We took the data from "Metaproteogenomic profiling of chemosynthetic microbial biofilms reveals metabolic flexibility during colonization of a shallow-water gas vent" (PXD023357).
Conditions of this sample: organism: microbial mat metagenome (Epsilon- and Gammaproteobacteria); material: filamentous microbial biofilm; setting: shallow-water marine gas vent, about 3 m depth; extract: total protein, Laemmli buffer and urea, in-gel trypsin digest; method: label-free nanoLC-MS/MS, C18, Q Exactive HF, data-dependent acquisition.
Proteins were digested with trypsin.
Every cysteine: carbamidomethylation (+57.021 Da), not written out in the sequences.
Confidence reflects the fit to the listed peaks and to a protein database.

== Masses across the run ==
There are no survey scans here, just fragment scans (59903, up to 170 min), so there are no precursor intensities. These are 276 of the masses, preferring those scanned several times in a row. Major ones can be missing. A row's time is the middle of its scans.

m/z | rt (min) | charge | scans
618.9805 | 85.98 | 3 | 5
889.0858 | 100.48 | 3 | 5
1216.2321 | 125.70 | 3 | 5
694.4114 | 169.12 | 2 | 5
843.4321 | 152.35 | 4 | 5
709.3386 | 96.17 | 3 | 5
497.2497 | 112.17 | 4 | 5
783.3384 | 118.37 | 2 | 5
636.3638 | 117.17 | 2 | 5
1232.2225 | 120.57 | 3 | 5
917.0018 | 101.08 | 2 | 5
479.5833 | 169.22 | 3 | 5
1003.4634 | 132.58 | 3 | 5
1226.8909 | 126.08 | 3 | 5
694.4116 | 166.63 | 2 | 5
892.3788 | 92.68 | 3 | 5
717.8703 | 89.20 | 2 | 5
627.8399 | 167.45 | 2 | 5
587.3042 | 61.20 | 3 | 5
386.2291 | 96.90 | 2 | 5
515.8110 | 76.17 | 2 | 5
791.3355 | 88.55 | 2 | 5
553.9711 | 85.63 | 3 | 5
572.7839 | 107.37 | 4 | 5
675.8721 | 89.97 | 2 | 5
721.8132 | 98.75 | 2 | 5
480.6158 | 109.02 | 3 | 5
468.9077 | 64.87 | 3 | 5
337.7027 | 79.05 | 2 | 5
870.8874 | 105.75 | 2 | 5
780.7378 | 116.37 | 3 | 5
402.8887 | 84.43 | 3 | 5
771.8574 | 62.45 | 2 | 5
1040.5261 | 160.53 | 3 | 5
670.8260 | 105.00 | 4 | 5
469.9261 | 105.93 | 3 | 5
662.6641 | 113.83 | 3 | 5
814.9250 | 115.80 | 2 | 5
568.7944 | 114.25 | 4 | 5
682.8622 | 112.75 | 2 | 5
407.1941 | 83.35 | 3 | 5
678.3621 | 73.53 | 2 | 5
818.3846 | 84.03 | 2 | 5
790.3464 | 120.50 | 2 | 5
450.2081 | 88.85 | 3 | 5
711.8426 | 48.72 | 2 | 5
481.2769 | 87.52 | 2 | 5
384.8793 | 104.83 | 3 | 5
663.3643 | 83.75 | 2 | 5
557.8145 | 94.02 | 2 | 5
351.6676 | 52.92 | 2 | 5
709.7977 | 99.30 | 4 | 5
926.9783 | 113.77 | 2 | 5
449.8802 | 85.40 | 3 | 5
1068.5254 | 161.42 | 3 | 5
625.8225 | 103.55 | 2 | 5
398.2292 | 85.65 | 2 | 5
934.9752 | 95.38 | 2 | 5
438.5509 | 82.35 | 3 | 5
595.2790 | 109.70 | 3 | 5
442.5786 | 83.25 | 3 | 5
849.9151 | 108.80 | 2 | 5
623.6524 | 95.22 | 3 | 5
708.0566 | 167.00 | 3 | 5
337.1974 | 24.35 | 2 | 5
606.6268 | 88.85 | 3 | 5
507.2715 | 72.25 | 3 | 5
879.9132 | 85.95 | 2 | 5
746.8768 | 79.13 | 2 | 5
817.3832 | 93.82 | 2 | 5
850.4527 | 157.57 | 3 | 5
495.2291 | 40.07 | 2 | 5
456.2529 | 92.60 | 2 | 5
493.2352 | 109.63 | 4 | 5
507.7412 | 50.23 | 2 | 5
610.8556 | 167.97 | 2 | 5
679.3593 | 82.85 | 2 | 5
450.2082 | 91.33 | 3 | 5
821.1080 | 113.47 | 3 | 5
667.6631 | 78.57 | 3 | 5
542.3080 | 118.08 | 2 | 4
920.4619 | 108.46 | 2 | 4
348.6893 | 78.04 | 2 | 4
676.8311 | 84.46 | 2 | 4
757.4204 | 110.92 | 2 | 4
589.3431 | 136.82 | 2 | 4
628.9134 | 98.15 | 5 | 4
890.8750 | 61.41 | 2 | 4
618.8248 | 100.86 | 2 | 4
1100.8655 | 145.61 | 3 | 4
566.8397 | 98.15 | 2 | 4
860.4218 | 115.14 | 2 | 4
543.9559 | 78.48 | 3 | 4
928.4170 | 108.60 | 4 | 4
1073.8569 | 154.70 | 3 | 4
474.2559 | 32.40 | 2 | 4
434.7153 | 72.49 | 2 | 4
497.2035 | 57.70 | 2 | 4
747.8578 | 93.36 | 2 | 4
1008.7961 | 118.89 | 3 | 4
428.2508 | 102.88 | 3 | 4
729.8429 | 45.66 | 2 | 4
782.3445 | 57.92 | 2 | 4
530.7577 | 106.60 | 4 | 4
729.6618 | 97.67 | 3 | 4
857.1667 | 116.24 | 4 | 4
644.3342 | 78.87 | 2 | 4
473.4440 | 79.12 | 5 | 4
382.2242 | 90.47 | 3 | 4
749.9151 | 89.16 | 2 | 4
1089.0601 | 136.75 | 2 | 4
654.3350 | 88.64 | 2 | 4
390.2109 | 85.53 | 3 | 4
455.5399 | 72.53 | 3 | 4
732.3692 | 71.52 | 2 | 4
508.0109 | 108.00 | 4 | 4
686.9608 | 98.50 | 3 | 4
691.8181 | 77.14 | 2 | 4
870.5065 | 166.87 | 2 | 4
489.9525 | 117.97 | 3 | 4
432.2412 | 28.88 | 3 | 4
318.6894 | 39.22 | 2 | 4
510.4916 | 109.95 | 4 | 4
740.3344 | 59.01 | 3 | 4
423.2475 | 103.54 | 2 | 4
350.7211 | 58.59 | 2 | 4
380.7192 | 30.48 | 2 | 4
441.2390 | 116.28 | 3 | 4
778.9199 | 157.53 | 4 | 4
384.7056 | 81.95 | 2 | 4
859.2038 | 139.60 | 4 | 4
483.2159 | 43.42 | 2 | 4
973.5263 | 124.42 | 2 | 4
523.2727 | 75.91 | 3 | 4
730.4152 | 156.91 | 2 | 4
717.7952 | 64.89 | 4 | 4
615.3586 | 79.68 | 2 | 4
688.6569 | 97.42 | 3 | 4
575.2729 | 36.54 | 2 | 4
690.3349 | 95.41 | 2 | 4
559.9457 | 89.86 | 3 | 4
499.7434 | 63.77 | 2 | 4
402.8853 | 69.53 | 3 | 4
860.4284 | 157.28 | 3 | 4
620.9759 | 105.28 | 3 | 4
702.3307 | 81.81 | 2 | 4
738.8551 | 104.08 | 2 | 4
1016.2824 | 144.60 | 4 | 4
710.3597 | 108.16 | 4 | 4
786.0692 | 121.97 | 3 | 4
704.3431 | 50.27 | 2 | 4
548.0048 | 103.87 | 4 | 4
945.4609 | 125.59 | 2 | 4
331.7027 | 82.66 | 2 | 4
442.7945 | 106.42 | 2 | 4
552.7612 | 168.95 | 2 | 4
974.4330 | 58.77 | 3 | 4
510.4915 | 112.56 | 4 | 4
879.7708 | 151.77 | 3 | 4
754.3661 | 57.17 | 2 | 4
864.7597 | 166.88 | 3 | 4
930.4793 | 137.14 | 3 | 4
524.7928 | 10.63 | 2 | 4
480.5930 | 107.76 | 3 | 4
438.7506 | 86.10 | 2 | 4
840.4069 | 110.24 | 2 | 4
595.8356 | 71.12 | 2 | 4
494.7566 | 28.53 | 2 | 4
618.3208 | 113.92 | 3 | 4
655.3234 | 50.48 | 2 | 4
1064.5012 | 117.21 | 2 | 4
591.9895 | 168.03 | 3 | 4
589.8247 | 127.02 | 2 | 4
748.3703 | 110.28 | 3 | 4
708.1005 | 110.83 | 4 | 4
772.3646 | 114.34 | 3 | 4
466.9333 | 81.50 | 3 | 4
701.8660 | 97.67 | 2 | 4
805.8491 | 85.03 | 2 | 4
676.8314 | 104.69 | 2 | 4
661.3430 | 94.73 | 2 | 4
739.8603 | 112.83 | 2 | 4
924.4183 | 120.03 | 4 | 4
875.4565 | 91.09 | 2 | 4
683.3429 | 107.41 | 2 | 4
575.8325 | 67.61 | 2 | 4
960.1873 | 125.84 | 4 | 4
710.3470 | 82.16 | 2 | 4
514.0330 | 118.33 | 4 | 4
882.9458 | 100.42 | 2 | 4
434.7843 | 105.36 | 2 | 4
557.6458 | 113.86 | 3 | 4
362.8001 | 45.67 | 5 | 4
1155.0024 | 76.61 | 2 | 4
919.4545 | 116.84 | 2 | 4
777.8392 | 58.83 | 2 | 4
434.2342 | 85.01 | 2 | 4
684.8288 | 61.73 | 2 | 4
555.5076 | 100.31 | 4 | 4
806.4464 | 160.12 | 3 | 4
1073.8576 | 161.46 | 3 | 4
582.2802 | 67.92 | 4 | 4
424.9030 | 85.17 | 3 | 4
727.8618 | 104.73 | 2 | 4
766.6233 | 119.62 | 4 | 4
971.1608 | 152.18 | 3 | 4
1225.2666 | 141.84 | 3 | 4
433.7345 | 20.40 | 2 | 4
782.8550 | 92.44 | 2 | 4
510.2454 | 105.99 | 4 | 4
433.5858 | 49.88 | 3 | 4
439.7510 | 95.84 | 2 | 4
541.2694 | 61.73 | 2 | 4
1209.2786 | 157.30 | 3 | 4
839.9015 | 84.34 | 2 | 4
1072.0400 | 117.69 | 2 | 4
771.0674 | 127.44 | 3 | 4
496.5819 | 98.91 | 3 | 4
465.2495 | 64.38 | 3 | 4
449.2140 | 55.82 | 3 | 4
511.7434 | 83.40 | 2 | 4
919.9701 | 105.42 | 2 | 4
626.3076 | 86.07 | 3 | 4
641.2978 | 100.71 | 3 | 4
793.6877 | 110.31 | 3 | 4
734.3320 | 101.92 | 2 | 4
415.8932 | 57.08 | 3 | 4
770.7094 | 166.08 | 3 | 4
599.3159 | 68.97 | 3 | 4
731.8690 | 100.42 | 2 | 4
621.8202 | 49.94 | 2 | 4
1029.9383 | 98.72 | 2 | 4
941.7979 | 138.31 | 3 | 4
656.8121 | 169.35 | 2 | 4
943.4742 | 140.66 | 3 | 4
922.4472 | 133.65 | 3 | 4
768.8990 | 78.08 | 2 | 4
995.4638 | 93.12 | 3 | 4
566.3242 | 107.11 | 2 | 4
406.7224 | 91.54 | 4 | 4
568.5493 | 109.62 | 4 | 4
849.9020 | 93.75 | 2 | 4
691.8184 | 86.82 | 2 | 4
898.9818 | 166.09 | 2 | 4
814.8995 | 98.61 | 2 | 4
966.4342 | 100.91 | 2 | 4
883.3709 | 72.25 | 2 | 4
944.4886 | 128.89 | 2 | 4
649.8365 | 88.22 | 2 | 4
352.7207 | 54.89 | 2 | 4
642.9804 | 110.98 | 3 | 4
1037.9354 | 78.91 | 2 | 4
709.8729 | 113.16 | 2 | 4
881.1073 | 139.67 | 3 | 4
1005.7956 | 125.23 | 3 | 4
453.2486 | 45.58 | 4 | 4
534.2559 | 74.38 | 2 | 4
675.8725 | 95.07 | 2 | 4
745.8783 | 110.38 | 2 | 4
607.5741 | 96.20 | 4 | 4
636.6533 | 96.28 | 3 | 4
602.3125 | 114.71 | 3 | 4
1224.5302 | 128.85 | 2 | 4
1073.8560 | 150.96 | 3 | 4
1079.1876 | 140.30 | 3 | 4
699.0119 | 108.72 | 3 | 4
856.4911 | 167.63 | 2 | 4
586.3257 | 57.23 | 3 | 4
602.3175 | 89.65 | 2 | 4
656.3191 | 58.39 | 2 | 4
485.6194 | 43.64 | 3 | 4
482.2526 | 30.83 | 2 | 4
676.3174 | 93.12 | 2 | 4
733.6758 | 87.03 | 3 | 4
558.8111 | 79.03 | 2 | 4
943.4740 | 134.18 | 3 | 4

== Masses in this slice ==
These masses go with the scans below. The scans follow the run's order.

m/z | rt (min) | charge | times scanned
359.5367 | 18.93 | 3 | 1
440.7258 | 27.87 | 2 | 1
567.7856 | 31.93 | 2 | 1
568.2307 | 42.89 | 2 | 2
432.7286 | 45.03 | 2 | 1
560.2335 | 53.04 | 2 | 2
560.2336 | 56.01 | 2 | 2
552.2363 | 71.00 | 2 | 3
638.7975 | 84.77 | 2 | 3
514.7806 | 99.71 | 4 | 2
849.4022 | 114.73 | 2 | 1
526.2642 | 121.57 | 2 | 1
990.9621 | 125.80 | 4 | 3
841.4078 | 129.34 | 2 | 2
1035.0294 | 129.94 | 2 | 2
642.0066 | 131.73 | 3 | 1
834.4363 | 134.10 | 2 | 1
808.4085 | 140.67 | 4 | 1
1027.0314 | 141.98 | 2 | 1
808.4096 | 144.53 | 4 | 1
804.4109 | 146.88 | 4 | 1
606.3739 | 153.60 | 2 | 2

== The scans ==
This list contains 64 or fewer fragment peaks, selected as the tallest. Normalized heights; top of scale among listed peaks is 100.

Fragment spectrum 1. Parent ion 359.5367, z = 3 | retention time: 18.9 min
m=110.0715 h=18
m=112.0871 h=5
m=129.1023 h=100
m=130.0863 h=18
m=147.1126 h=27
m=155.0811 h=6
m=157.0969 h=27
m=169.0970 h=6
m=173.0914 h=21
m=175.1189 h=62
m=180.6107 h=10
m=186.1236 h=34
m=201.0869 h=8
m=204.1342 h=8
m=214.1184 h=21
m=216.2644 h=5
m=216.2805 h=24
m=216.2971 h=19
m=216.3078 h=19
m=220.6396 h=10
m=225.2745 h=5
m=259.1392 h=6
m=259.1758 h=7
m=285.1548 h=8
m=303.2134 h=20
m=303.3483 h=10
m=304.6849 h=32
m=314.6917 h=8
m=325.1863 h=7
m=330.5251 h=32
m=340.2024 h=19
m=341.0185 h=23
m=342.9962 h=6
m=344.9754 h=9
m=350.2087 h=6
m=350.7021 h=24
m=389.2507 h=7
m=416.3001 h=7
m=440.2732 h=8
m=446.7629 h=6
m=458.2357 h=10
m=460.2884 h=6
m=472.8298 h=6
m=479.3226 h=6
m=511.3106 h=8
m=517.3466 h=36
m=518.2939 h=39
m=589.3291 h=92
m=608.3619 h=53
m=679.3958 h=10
Best match: SPNVAPAHKR
Match probability: 0.99
Assignments:
ion	m/z
y1	175.1189
y2	303.2134
y3	440.2732
y3 2+	220.6396
y4	511.3106
y5	608.3619
y5 2+	304.6849
y6	679.3958
y6 2+	340.2024
y8 2+	446.7629
y9 3+	330.5251
a2	157.0969
int NVA	285.1548
H immonium	110.0715
R-NH3 immonium	112.0871

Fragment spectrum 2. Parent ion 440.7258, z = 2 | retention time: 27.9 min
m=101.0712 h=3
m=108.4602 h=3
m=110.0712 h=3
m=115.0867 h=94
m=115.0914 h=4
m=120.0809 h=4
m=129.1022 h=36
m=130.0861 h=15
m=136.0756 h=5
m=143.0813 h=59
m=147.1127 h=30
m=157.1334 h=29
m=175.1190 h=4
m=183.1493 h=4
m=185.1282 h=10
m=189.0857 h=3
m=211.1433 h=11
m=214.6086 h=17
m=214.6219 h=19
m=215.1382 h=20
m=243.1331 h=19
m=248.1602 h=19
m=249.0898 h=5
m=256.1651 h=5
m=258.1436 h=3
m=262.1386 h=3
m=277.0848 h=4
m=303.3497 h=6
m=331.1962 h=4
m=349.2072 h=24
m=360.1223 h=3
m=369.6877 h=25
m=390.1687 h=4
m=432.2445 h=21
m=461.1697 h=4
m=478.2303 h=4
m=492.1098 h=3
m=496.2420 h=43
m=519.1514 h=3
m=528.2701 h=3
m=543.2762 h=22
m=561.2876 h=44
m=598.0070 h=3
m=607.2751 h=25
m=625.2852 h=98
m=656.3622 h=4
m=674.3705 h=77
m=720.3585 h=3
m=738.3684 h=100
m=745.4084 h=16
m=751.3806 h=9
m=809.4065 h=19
Best match: AALEM[+15.9949]TTK
Match probability: 0.99
Assignments:
ion	m/z
y1	147.1127
y2	248.1602
y3	349.2072
y4	496.2420
y5	625.2852
y6	738.3684
y6 2+	369.6877
y7	809.4065
b2	143.0813
b3	256.1651
y1-H2O	129.1022
y1-NH3	130.0861
y3-H2O	331.1962
y4-CH4SO	432.2445
y4-H2O	478.2303
y5-CH4SO	561.2876
y5-H2O	607.2751
y6-CH4SO	674.3705
y6-H2O	720.3585
y7-CH4SO	745.4084
a2	115.0867
int AL-CO	157.1334
int AL	185.1282
int LE-CO	215.1382
int LE	243.1331
int M[+15.9949]T	249.0898
int EM[+15.9949]	277.0848
int LEM[+15.9949]	390.1687

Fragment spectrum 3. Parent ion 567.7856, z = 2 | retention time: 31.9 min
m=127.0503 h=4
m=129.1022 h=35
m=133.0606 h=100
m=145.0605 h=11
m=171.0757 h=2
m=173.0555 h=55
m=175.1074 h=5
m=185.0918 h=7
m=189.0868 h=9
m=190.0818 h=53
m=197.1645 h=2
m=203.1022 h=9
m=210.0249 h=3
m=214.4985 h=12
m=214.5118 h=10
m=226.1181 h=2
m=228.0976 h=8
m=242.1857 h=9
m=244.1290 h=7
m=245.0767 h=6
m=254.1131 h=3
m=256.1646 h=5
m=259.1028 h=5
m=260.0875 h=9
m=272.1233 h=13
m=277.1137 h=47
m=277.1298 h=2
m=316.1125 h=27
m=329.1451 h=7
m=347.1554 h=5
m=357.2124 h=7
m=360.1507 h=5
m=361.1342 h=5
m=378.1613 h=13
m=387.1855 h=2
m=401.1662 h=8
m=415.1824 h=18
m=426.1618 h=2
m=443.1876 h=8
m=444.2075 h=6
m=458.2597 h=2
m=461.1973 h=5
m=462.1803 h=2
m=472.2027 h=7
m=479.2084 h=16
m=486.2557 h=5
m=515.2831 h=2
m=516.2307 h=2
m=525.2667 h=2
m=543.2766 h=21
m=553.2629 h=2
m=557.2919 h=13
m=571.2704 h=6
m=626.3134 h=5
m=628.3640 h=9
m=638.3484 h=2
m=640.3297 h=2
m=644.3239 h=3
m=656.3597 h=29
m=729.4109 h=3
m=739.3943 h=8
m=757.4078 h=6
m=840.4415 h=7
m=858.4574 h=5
Best match: IKDEAVTTSGN
Match probability: 0.99
Assignments:
ion	m/z
y1	133.0606
y2	190.0818
y3	277.1137
y4	378.1613
y5	479.2084
b2	242.1857
b3	357.2124
b4	486.2557
b5	557.2919
b6	656.3597
b7	757.4078
b8	858.4574
y2-NH3	173.0555
y3-H2O	259.1028
y3-NH3	260.0875
y4-H2O	360.1507
y4-NH3	361.1342
y5-H2O	461.1973
y5-NH3	462.1803
b6-H2O	638.3484
b7-H2O	739.3943
b8-H2O	840.4415
a4	458.2597
a6	628.3640
a7	729.4109
int SG-H2O	127.0503
int SG	145.0605
int TS-H2O	171.0757
int TT-CO	175.1074
int TT-H2O	185.0918
int TS	189.0868
int TT	203.1022
int KD	244.1290
int DE	245.0767
int DEA	316.1125
int TTSG	347.1554
int DEAV	415.1824
int KDEA	444.2075

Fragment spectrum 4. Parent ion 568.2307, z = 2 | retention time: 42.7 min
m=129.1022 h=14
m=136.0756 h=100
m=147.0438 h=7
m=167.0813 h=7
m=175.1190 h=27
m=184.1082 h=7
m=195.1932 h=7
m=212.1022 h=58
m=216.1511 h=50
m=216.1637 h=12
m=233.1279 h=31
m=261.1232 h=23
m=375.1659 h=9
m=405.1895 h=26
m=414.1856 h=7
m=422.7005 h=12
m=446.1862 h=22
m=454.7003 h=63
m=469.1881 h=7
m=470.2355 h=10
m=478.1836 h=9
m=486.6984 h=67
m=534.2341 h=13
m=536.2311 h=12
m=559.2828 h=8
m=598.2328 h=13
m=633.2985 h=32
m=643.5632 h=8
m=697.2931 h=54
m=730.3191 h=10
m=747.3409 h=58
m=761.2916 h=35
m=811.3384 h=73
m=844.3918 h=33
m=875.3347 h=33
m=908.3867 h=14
Best match: YPNYEM[+15.9949]M[+15.9949]R
Match probability: 0.99
Assignments:
ion	m/z
y1	175.1190
y3	469.1881
y4	598.2328
y5	761.2916
y6	875.3347
y7 2+	486.6984
b2	261.1232
b3	375.1659
y3-CH4SO	405.1895
y4-CH4SO	534.2341
y5-CH4SO	697.2931
y6-CH4SO	811.3384
y7-CH4SO	908.3867
y7-CH4SO 2+	454.7003
y7-NH3 2+	478.1836
a2	233.1279
p-CH4SO 2+	536.2311
Y immonium	136.0756

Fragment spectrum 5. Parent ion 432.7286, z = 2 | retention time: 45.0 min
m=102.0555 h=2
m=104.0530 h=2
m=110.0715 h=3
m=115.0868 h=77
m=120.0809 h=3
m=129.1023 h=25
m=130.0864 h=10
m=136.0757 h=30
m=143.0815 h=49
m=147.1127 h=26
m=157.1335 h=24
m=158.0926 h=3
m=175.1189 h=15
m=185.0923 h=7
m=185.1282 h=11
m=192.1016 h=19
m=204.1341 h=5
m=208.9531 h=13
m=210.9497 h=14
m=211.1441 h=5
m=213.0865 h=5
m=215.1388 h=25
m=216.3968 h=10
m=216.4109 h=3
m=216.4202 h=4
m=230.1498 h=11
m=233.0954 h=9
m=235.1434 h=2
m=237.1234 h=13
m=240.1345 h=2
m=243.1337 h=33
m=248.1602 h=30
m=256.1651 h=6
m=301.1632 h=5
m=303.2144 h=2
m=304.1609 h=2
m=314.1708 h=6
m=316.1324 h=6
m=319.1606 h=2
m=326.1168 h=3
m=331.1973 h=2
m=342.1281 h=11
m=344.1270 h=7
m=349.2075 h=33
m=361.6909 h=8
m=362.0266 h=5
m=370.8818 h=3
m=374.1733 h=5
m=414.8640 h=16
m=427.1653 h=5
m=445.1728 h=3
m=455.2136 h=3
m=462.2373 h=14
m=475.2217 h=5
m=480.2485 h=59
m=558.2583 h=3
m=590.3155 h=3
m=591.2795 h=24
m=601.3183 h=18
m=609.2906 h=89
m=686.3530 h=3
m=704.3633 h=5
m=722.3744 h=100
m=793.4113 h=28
Compared with scan 2, the neutral mass is about 15.99 Da lighter. Recurring here: scan 2's b2, b3, y1, y2 and y3. Shifted by that mass, divided by the ion's charge: scan 2's y4 to 480.2485, y5 to 609.2906, y6 to 722.3744, y6 2+ to 361.6909, y7 to 793.4113.
Best match: AALEMTTK
Match probability: 0.99
Assignments:
ion	m/z
y1	147.1127
y2	248.1602
y3	349.2075
y4	480.2485
y5	609.2906
y6	722.3744
y6 2+	361.6909
y7	793.4113
b2	143.0815
b3	256.1651
y1-H2O	129.1023
y1-NH3	130.0864
y2-H2O	230.1498
y3-H2O	331.1973
y4-H2O	462.2373
y5-H2O	591.2795
y6-H2O	704.3633
a2	115.0868
int AL-CO	157.1335
int AL	185.1282
int LE-CO	215.1388
int MT	233.0954
int LE	243.1337
int ALE	314.1708
int LEM	374.1733
int LEMT	475.2217
E immonium	102.0555
M immonium	104.0530

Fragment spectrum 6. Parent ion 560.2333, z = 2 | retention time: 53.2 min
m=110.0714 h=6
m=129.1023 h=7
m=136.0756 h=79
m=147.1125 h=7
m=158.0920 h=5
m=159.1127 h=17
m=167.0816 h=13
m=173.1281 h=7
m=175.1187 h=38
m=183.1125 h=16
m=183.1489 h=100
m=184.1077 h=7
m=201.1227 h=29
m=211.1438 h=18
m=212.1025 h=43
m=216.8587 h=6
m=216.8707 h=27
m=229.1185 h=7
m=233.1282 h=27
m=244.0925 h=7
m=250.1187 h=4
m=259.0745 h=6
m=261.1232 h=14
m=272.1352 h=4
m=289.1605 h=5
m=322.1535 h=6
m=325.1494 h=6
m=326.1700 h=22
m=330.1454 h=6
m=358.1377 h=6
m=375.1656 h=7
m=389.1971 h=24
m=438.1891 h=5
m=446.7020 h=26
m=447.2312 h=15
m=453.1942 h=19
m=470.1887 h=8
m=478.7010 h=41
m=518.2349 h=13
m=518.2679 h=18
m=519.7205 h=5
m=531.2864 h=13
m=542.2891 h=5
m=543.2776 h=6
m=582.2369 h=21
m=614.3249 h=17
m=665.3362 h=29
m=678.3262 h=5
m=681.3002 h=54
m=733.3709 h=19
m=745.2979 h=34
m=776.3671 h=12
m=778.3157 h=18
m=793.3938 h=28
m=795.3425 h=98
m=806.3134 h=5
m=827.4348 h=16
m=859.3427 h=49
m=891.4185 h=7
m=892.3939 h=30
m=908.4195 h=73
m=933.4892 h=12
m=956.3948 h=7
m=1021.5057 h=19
Relative to scan 4, this peptide measures about 15.99 Da lighter. The peaks in common include that scan's b2, b3 and y1. Moved by the same mass, divided by the ion's charge: that scan's y3 to 453.1942, y4 to 582.2369, y5 to 745.2979, y6 to 859.3427, y7 2+ to 478.7010.
Best match: YPNYEMM[+15.9949]R
Match probability: 0.90
Alternative assignments: YPNYEM[+15.9949]MR (confidence 0.10)
Assignments (best match):
ion	m/z
y1	175.1187
y2	322.1535
y3	453.1942
y4	582.2369
y5	745.2979
y6	859.3427
y7	956.3948
y7 2+	478.7010
b2	261.1232
b3	375.1656
y1-NH3	158.0920
y3-CH4SO	389.1971
y4-CH4SO	518.2349
y5-CH4SO	681.3002
y6-CH4SO	795.3425
y7-CH4SO	892.3939
y7-CH4SO 2+	446.7020
y7-NH3 2+	470.1887
b3-NH3	358.1377
a2	233.1282
Y immonium	136.0756

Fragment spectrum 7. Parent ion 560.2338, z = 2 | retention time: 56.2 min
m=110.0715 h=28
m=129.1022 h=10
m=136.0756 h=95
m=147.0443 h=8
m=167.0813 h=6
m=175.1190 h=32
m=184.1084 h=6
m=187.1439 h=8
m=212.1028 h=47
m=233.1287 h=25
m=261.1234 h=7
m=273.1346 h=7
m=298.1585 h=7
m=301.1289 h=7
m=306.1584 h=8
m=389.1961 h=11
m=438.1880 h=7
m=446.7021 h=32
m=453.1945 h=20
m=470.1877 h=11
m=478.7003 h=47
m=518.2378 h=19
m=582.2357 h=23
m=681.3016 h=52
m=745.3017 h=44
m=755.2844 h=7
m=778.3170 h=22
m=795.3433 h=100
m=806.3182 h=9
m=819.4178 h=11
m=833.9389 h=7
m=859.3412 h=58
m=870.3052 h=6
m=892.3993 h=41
The same precursor as scan 6, but 3 min later. A modification may sit on another residue here, which would move the fragments between the two sites. Recurring here: scan 6's b2, y1, y3, y4, y5, y6 and y7 2+.
Best match: YPNYEM[+15.9949]MR
Match probability: 0.85
Alternative assignments: YPNYEMM[+15.9949]R (confidence 0.15)
Assignments (best match):
ion	m/z
y1	175.1190
y2	306.1584
y3	453.1945
y4	582.2357
y5	745.3017
y6	859.3412
y7 2+	478.7003
b2	261.1234
y3-CH4SO	389.1961
y4-CH4SO	518.2378
y5-CH4SO	681.3016
y6-CH4SO	795.3433
y7-CH4SO	892.3993
y7-CH4SO 2+	446.7021
y7-NH3 2+	470.1877
a2	233.1287
int PN-CO	184.1084
int PN	212.1028
Y immonium	136.0756

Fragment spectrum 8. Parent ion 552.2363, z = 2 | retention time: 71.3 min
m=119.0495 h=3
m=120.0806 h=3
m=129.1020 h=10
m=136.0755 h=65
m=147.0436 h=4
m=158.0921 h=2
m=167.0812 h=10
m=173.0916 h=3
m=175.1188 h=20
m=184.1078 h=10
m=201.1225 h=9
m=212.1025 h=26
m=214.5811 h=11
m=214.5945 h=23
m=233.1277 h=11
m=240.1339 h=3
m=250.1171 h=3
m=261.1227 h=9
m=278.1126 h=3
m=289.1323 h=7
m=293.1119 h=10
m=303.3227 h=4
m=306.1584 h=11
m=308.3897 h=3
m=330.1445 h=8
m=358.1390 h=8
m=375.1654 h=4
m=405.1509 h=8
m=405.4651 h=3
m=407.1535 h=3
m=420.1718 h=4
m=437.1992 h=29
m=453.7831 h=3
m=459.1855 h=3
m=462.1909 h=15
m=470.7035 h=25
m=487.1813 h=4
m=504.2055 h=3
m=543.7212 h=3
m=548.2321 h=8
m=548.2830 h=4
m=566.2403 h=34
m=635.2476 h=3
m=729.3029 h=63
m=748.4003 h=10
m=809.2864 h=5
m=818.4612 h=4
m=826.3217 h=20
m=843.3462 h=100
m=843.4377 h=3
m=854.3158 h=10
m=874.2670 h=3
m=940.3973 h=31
Relative to scan 6, the neutral mass is about 15.99 Da lighter. Recurring here: scan 6's b2, b3 and y1. Shifted by that mass: that scan's y2 to 306.1584, y3 to 437.1992, y4 to 566.2403, y5 to 729.3029, y6 to 843.3462.
Best match: YPNYEMMR
Match probability: 0.99
Assignments:
ion	m/z
y1	175.1188
y2	306.1584
y3	437.1992
y4	566.2403
y5	729.3029
y6	843.3462
y7	940.3973
y7 2+	470.7035
b2	261.1227
b3	375.1654
y1-NH3	158.0921
y2-NH3	289.1323
y3-NH3	420.1718
y4-H2O	548.2321
y6-NH3	826.3217
y7-NH3 2+	462.1909
b3-NH3	358.1390
a2	233.1277
p-NH3 2+	543.7212
int PN-CO	184.1078
int PN	212.1025
int NY-CO	250.1171
int NY	278.1126
int YE	293.1119
int NYE	407.1535
int PNYE	504.2055
int PNYEM	635.2476
Y immonium	136.0755

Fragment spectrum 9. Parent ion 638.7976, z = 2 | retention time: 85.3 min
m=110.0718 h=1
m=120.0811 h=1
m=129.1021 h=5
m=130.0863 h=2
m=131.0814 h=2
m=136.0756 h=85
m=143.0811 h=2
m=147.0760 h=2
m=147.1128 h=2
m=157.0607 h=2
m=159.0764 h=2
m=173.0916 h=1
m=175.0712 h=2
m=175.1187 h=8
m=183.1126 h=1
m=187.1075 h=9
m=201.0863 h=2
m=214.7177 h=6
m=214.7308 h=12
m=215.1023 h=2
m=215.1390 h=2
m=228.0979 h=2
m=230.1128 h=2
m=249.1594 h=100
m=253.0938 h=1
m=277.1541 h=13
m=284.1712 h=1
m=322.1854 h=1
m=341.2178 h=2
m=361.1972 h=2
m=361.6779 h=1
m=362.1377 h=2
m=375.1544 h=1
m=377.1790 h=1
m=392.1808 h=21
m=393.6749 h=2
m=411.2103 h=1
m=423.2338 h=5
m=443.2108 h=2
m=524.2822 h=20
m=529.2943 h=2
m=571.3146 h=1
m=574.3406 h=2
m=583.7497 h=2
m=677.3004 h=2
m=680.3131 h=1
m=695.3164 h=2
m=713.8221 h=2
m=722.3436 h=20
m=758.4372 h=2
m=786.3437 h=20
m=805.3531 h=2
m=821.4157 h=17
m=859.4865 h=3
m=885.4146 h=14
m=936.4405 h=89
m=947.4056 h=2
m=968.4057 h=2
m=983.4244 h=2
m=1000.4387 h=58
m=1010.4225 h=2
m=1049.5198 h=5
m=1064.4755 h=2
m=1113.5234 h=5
Best match: YIDVM[+15.9949]DTTFR
Match probability: 0.99
Assignments:
ion	m/z
y1	175.1187
y2	322.1854
y3	423.2338
y4	524.2822
y6	786.3437
y6 2+	393.6749
y7	885.4146
y7 2+	443.2108
y8	1000.4387
y9	1113.5234
b2	277.1541
b3	392.1808
y6-CH4SO	722.3436
y6-CH4SO 2+	361.6779
y7-CH4SO	821.4157
y7-CH4SO 2+	411.2103
y8-CH4SO	936.4405
y9-CH4SO	1049.5198
a2	249.1594
int DV-CO	187.1075
int DV	215.1023
int DVM[+15.9949]	362.1377
F immonium	120.0811
Y immonium	136.0756

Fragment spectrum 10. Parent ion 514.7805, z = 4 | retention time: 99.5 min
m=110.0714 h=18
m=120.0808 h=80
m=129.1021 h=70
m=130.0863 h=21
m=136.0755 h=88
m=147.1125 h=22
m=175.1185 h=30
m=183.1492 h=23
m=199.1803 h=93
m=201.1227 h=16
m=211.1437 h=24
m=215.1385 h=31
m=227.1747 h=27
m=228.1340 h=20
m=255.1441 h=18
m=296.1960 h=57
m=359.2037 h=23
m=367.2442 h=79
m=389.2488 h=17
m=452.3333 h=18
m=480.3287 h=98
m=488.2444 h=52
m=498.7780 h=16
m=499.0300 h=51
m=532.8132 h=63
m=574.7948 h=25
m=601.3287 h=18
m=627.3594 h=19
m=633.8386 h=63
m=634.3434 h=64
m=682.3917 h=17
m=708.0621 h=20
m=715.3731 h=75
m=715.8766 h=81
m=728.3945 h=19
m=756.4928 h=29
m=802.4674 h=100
Best match: RPLIM[+15.9949]YSDRPPLLESPR
Match probability: 0.99
Assignments:
ion	m/z
y1	175.1185
y3	359.2037
y4	488.2444
y5	601.3287
y9 2+	532.8132
y11 2+	633.8386
y12 2+	715.3731
b3	367.2442
b4	480.3287
b5	627.3594
b9 2+	574.7948
b12 2+	728.3945
y2-NH3	255.1441
a4	452.3333
p-CH4SO 4+	498.7780
int PL-CO	183.1492
int LI-CO	199.1803
int PL	211.1437
int LI	227.1747
Y immonium	136.0755
y11 2+ 13C	634.3434
y12 2+ 13C	715.8766

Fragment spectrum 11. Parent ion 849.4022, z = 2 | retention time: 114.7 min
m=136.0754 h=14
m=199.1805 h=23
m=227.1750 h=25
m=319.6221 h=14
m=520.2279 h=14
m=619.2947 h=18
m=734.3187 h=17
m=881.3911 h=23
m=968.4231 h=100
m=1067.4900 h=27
Best match: LLADAM[+15.9949]VSFDVNCAR
Match probability: 0.99
Assignments:
ion	m/z
y4	520.2279
y5	619.2947
y6	734.3187
y7	881.3911
y8	968.4231
y9	1067.4900
b2	227.1750
a2	199.1805

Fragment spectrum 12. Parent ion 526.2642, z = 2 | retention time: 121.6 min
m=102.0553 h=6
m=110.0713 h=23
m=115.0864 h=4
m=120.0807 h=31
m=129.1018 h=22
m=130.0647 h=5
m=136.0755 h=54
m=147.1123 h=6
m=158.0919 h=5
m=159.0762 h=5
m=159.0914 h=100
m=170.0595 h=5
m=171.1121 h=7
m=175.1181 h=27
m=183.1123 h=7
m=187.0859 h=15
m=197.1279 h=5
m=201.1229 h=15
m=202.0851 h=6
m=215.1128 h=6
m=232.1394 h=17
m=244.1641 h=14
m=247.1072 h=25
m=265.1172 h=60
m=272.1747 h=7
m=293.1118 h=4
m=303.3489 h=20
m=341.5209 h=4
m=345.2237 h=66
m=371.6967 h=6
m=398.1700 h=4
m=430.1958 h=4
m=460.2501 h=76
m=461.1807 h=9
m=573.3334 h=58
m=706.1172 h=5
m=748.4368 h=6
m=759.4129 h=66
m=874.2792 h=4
Best match: EYWLDIGR
Match probability: 0.99
Assignments:
ion	m/z
y1	175.1181
y2	232.1394
y3	345.2237
y4	460.2501
y5	573.3334
y6	759.4129
b2	293.1118
y1-NH3	158.0919
y2-NH3	215.1128
y6-NH3 2+	371.6967
b3-H2O	461.1807
a1	102.0553
a2	265.1172
int IG	171.1121
Y immonium	136.0755
W immonium	159.0914

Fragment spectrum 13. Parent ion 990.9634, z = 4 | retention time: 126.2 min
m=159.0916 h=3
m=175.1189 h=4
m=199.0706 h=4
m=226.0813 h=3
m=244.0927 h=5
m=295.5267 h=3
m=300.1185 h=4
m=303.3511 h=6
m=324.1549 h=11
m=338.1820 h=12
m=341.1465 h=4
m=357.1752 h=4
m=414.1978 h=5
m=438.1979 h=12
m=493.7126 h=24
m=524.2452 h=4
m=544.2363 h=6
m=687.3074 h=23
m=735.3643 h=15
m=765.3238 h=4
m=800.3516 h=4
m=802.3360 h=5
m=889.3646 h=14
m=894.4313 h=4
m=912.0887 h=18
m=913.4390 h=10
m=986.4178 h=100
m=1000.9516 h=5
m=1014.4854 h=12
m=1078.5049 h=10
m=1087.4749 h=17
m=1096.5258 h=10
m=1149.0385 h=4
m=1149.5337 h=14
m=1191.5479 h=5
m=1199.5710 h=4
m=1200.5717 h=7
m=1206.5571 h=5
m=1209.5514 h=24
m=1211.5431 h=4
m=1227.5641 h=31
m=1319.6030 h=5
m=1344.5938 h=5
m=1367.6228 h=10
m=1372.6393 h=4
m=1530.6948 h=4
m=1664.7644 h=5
Best match: NELGIEHTTTMPPENPSLPKEDWGSLTPSDYGEYR
Match probability: 0.99
Assignments:
ion	m/z
y1	175.1189
y2	338.1820
y4	524.2452
y5	687.3074
y6	802.3360
y7	889.3646
y8	986.4178
y8 2+	493.7126
y9	1087.4749
y9 2+	544.2363
y12	1344.5938
y13	1530.6948
y20 2+	1149.0385
y24 2+	1367.6228
y24 3+	912.0887
b2	244.0927
b3	357.1752
b4	414.1978
b8	894.4313
b10	1096.5258
b11	1227.5641
b15	1664.7644
b2-H2O	226.0813
b10-H2O	1078.5049
b11-H2O	1209.5514
b25-NH3 2+	1372.6393
a11	1199.5710
int PSD	300.1185
int PPE	324.1549
int PEN	341.1465
int PPEN	438.1979
W immonium	159.0916

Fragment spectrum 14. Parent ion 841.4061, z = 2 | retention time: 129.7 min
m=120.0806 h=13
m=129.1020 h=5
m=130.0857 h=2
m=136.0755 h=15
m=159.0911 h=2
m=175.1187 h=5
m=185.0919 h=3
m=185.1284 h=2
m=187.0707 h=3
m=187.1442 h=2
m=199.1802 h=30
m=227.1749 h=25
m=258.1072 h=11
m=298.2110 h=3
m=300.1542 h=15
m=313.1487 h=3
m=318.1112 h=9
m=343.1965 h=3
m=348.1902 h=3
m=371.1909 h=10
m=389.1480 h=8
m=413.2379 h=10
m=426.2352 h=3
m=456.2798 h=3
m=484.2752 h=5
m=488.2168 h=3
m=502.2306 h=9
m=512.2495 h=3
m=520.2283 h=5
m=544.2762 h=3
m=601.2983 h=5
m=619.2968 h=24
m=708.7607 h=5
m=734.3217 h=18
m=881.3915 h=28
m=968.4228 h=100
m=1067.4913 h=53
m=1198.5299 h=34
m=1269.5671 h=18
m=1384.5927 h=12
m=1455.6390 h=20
Relative to scan 11, this peptide measures about 15.99 Da lighter. Shared peaks include scan 11's b2, y4, y5, y6, y7, y8 and y9.
Best match: LLADAMVSFDVNCAR
Match probability: 0.99
Assignments:
ion	m/z
y1	175.1187
y4	520.2283
y5	619.2968
y6	734.3217
y7	881.3915
y8	968.4228
y9	1067.4913
y10	1198.5299
y11	1269.5671
y12	1384.5927
y13	1455.6390
b2	227.1749
b3	298.2110
b4	413.2379
b5	484.2752
a2	199.1802
a5	456.2798
int LA	185.1284
int AD	187.0707
int ADA	258.1072
int LAD	300.1542
int DAM	318.1112
int LADA	371.1909
int ADAM	389.1480
F immonium	120.0806

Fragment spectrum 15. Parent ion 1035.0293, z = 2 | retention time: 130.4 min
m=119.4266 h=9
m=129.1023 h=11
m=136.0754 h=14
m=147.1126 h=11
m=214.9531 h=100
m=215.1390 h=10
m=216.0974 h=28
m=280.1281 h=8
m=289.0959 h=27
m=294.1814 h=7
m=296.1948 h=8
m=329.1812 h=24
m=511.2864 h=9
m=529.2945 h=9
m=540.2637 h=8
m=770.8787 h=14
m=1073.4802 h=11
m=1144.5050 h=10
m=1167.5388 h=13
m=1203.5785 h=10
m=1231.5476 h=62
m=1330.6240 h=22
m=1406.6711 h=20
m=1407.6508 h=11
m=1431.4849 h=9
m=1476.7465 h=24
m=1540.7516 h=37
Best match: VTLNTPLVSAAM[+15.9949]DTVTEYK
Match probability: 0.90
Assignments:
ion	m/z
y1	147.1126
y4	540.2637
y9	1073.4802
y10	1144.5050
y11	1231.5476
y12	1330.6240
y14	1540.7516
y14 2+	770.8787
b5	529.2945
y1-H2O	129.1023
y14-CH4SO	1476.7465
b3-H2O	296.1948
b5-H2O	511.2864
int TL	215.1390
int NT	216.0974
int TLN	329.1812
Y immonium	136.0754

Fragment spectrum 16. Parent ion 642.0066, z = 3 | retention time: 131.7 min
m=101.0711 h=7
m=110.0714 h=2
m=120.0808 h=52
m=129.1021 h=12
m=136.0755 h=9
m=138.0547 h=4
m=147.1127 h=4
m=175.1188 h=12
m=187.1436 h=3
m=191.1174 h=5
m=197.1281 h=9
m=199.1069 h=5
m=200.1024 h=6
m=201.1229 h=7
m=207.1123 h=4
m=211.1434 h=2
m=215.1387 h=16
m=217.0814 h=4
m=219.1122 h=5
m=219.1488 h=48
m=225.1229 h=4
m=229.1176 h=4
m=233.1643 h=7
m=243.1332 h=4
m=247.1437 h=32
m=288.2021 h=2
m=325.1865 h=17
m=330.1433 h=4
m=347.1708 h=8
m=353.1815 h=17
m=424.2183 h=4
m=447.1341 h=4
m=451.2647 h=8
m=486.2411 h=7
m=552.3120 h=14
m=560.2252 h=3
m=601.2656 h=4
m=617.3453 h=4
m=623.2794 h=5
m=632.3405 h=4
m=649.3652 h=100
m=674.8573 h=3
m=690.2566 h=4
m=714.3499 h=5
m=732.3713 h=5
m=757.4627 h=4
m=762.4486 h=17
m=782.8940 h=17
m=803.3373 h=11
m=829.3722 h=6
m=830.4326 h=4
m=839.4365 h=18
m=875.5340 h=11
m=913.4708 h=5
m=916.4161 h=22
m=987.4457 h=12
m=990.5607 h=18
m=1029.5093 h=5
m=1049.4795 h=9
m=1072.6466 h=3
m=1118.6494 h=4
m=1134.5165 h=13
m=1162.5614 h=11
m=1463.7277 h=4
Best match: VFITDDDKELLPSYLR
Match probability: 0.99
Assignments:
ion	m/z
y1	175.1188
y2	288.2021
y3	451.2647
y8	990.5607
y9	1118.6494
y10 2+	617.3453
y11 2+	674.8573
y12	1463.7277
y12 2+	732.3713
y13 2+	782.8940
y14 2+	839.4365
b2	247.1437
y14-H2O 2+	830.4326
a2	219.1488
int TDDD	447.1341
F immonium	120.0808
Y immonium	136.0755

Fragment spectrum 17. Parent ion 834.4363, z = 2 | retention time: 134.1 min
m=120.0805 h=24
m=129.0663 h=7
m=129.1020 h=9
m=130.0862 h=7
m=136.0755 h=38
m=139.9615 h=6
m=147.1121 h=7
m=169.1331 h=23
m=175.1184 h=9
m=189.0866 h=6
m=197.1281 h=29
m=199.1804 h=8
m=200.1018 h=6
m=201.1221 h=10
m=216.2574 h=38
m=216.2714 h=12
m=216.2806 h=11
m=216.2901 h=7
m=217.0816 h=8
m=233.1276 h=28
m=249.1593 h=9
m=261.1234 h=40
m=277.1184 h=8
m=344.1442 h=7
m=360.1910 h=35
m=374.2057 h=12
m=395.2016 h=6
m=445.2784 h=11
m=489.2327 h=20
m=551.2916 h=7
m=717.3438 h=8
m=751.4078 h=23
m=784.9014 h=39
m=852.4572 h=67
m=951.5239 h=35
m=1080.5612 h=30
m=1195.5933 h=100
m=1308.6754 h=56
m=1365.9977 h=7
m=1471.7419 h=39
Best match: VPYLEDVTSLYNVR
Match probability: 0.95
Assignments:
ion	m/z
y1	175.1184
y4	551.2916
y6	751.4078
y7	852.4572
y8	951.5239
y10	1195.5933
y11	1308.6754
y12	1471.7419
y13 2+	784.9014
b2	197.1281
b3	360.1910
b6	717.3438
a2	169.1331
int TS	189.0866
int VT	201.1221
int PY-CO	233.1276
int PY	261.1234
int EDV	344.1442
int PYL	374.2057
Y immonium	136.0755

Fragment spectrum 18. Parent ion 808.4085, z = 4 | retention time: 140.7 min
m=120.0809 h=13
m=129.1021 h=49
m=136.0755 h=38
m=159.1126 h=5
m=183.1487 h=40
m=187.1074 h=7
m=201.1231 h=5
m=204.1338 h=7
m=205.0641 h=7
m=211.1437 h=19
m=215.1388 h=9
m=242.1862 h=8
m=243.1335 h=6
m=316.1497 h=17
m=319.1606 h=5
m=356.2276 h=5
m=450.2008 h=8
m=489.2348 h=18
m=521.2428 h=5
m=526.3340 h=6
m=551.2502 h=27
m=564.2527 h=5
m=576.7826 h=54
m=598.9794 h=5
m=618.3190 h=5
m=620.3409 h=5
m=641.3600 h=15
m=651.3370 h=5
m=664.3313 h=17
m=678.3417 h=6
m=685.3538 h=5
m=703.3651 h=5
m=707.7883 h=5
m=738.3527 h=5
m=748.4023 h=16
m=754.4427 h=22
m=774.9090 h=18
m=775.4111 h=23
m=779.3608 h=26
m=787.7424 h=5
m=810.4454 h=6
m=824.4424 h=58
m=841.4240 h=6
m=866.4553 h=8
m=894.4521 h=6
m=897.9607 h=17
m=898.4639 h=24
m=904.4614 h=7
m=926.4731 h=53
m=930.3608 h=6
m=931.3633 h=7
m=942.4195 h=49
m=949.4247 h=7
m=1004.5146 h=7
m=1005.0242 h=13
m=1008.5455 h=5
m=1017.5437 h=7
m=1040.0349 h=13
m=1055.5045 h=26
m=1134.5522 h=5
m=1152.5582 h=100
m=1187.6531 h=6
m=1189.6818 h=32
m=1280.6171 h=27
Best match: LKNAVDIPGFDHALGVM[+15.9949]GVGAPLYDLTMDGK
Match probability: 0.99
Assignments:
ion	m/z
y2	204.1338
y3	319.1606
y4	450.2008
y5	551.2502
y6	664.3313
y7	779.3608
y8	942.4195
y9	1055.5045
y10	1152.5582
y10 2+	576.7826
y12	1280.6171
b2	242.1862
b3	356.2276
b5	526.3340
b6	641.3600
b7	754.4427
b15 2+	774.9090
b16 2+	824.4424
b17 2+	897.9607
b17 3+	598.9794
b18 2+	926.4731
b20 2+	1004.5146
b21 2+	1040.0349
y1-H2O	129.1021
y2-NH3	187.1074
y10-H2O	1134.5522
int IP-CO	183.1487
int M[+15.9949]G	205.0641
int IP	211.1437
int LT	215.1388
int PLYD	489.2348
int PLYDLT	703.3651
F immonium	120.0809
Y immonium	136.0755
b15 2+ 13C	775.4111
b17 2+ 13C	898.4639
b20 2+ 13C	1005.0242

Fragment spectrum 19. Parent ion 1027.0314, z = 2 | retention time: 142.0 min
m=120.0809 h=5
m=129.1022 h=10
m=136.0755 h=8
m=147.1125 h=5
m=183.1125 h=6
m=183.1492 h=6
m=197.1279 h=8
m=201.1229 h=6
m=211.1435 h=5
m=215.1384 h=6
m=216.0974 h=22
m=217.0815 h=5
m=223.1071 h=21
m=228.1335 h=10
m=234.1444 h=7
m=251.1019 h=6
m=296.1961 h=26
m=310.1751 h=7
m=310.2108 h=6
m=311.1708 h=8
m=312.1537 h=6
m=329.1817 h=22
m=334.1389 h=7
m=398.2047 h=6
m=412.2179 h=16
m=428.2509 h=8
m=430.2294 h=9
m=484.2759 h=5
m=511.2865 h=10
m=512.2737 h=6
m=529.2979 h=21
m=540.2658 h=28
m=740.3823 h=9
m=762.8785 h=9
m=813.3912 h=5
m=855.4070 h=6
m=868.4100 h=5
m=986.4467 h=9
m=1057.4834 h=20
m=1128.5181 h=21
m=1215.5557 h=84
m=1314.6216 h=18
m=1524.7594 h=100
Relative to scan 15, the neutral mass is about 16.00 Da lighter. Shared peaks include that scan's b5, y1 and y4. Shifted by that mass: that scan's y9 to 1057.4834, y10 to 1128.5181, y11 to 1215.5557, y12 to 1314.6216, y14 to 1524.7594.
Best match: VTLNTPLVSAAMDTVTEYK
Match probability: 0.99
Assignments:
ion	m/z
y1	147.1125
y2	310.1751
y4	540.2658
y6	740.3823
y7	855.4070
y8	986.4467
y9	1057.4834
y10	1128.5181
y11	1215.5557
y12	1314.6216
y14	1524.7594
y14 2+	762.8785
b2	201.1229
b4	428.2509
b5	529.2979
y1-H2O	129.1022
b2-H2O	183.1125
b3-H2O	296.1961
b5-H2O	511.2865
b5-NH3	512.2737
int PL-CO	183.1492
int TL-H2O	197.1279
int PL	211.1435
int TL	215.1384
int NT	216.0974
int DT	217.0815
int LN	228.1335
int PLV	310.2108
int TLN-H2O	311.1708
int TLN	329.1817
int TLNT	430.2294
Y immonium	136.0755

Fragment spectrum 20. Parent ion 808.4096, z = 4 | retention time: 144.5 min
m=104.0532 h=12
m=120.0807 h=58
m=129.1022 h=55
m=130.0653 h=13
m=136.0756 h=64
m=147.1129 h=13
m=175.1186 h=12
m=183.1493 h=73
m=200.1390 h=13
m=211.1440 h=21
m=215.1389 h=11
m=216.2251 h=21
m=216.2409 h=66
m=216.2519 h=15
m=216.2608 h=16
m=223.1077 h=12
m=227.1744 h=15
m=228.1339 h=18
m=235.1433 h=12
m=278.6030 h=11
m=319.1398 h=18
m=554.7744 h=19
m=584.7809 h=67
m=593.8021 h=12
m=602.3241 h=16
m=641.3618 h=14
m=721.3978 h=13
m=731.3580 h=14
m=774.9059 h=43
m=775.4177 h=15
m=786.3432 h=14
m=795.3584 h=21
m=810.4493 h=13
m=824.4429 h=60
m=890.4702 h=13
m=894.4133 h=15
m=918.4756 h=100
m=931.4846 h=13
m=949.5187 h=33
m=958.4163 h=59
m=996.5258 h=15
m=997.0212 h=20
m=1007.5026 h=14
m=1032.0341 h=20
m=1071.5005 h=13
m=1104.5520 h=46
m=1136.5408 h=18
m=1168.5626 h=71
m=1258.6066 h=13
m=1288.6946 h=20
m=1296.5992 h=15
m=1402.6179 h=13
Same precursor as scan 18, but 4 min later. A modification may sit on another residue here, which would move the fragments between the two sites. Recurring here: that scan's b6, b15 2+ and b16 2+.
Best match: LKNAVDIPGFDHALGVMGVGAPLYDLTM[+15.9949]DGK
Match probability: 0.90
Assignments:
ion	m/z
y1	147.1129
y7	795.3584
y8	958.4163
y9	1071.5005
y10	1168.5626
y10 2+	584.7809
y12	1296.5992
b6	641.3618
b15 2+	774.9059
b16 2+	824.4429
b18 2+	918.4756
b20 2+	996.5258
b21 2+	1032.0341
y1-H2O	129.1022
y7-CH4SO	731.3580
y8-CH4SO	894.4133
y9-CH4SO	1007.5026
y10-CH4SO	1104.5520
int IP-CO	183.1493
int IP	211.1440
int LT	215.1389
int VGA	228.1339
M immonium	104.0532
F immonium	120.0807
Y immonium	136.0756
b20 2+ 13C	997.0212

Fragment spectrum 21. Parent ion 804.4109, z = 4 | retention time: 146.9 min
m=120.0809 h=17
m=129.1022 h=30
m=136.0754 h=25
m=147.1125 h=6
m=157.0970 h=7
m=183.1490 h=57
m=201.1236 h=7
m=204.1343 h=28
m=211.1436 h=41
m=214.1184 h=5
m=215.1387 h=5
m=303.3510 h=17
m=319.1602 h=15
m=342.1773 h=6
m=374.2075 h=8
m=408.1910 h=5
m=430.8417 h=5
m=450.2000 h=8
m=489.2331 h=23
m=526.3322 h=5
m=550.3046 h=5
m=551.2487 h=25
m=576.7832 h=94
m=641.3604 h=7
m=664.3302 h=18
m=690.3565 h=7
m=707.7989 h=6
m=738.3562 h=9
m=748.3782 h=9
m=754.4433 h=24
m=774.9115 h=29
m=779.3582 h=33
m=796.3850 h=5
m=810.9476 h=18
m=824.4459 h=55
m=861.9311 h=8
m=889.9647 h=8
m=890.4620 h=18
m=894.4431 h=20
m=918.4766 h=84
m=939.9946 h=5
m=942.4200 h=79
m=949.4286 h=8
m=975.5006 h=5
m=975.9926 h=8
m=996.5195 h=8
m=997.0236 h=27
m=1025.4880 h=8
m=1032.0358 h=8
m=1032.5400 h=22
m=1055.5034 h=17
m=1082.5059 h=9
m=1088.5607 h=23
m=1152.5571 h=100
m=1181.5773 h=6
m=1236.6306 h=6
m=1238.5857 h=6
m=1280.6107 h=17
Against scan 18, the neutral mass is about 15.99 Da lighter. Shared peaks include scan 18's y5, y6, y7, y8, y9, y10, y10 2+ and y12. Shifted by that mass, divided by the ion's charge: that scan's b17 2+ to 889.9647, b18 2+ to 918.4766, b20 2+ to 996.5195, b21 2+ to 1032.0358.
Best match: LKNAVDIPGFDHALGVMGVGAPLYDLTMDGK
Match probability: 0.99
Assignments:
ion	m/z
y1	147.1125
y2	204.1343
y3	319.1602
y4	450.2000
y5	551.2487
y6	664.3302
y7	779.3582
y8	942.4200
y9	1055.5034
y10	1152.5571
y10 2+	576.7832
y12	1280.6107
b5	526.3322
b6	641.3604
b7	754.4433
b15 2+	774.9115
b16 2+	824.4459
b17 2+	889.9647
b18 2+	918.4766
b20 2+	996.5195
b21 2+	1032.0358
y1-H2O	129.1022
int GV	157.0970
int IP-CO	183.1490
int IP	211.1436
int GVG	214.1184
int LT	215.1387
int PLY	374.2075
int PLYD	489.2331
F immonium	120.0809
Y immonium	136.0754

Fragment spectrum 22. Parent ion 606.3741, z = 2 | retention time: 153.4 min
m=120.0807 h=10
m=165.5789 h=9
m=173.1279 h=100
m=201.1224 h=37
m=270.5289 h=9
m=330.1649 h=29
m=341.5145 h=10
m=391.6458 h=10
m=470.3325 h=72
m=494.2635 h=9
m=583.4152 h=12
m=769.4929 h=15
Best match: SIELWLPLLK
Match probability: 0.99
Assignments:
ion	m/z
y4	470.3325
y5	583.4152
y6	769.4929
b2	201.1224
b3	330.1649
a2	173.1279

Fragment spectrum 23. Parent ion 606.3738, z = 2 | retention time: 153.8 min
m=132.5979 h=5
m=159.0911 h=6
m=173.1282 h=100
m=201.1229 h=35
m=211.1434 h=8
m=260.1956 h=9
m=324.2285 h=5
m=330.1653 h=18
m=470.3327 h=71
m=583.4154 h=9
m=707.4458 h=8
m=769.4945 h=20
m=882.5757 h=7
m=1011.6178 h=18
Same precursor as scan 22 and at about the same time. The peaks in common include scan 22's b2, b3, y4, y5 and y6.
Best match: SIELWLPLLK
Match probability: 0.99
Assignments:
ion	m/z
y2	260.1956
y4	470.3327
y5	583.4154
y6	769.4945
y7	882.5757
y8	1011.6178
b2	201.1229
b3	330.1653
a2	173.1282
int LP	211.1434
int LPL	324.2285
W immonium	159.0911

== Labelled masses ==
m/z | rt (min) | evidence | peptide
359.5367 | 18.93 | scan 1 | SPNVAPAHKR
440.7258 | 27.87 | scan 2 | AALEM[+15.9949]TTK
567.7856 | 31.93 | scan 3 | IKDEAVTTSGN
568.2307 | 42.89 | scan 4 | YPNYEM[+15.9949]M[+15.9949]R
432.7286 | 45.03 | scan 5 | AALEMTTK
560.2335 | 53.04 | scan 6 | YPNYEMM[+15.9949]R (site uncertain)
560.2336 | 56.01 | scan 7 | YPNYEM[+15.9949]MR (site uncertain)
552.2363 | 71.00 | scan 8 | YPNYEMMR
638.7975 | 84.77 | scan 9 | YIDVM[+15.9949]DTTFR
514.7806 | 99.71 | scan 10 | RPLIM[+15.9949]YSDRPPLLESPR
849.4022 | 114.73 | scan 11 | LLADAM[+15.9949]VSFDVNCAR
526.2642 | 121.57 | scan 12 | EYWLDIGR
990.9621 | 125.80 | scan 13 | NELGIEHTTTMPPENPSLPKEDWGSLTPSDYGEYR
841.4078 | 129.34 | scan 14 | LLADAMVSFDVNCAR
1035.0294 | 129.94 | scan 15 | VTLNTPLVSAAM[+15.9949]DTVTEYK
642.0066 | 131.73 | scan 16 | VFITDDDKELLPSYLR
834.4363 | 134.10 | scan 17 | VPYLEDVTSLYNVR
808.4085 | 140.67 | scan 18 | LKNAVDIPGFDHALGVM[+15.9949]GVGAPLYDLTMDGK
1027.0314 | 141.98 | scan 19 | VTLNTPLVSAAMDTVTEYK
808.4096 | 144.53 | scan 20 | LKNAVDIPGFDHALGVMGVGAPLYDLTM[+15.9949]DGK
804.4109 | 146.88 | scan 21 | LKNAVDIPGFDHALGVMGVGAPLYDLTMDGK
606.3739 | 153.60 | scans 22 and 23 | SIELWLPLLK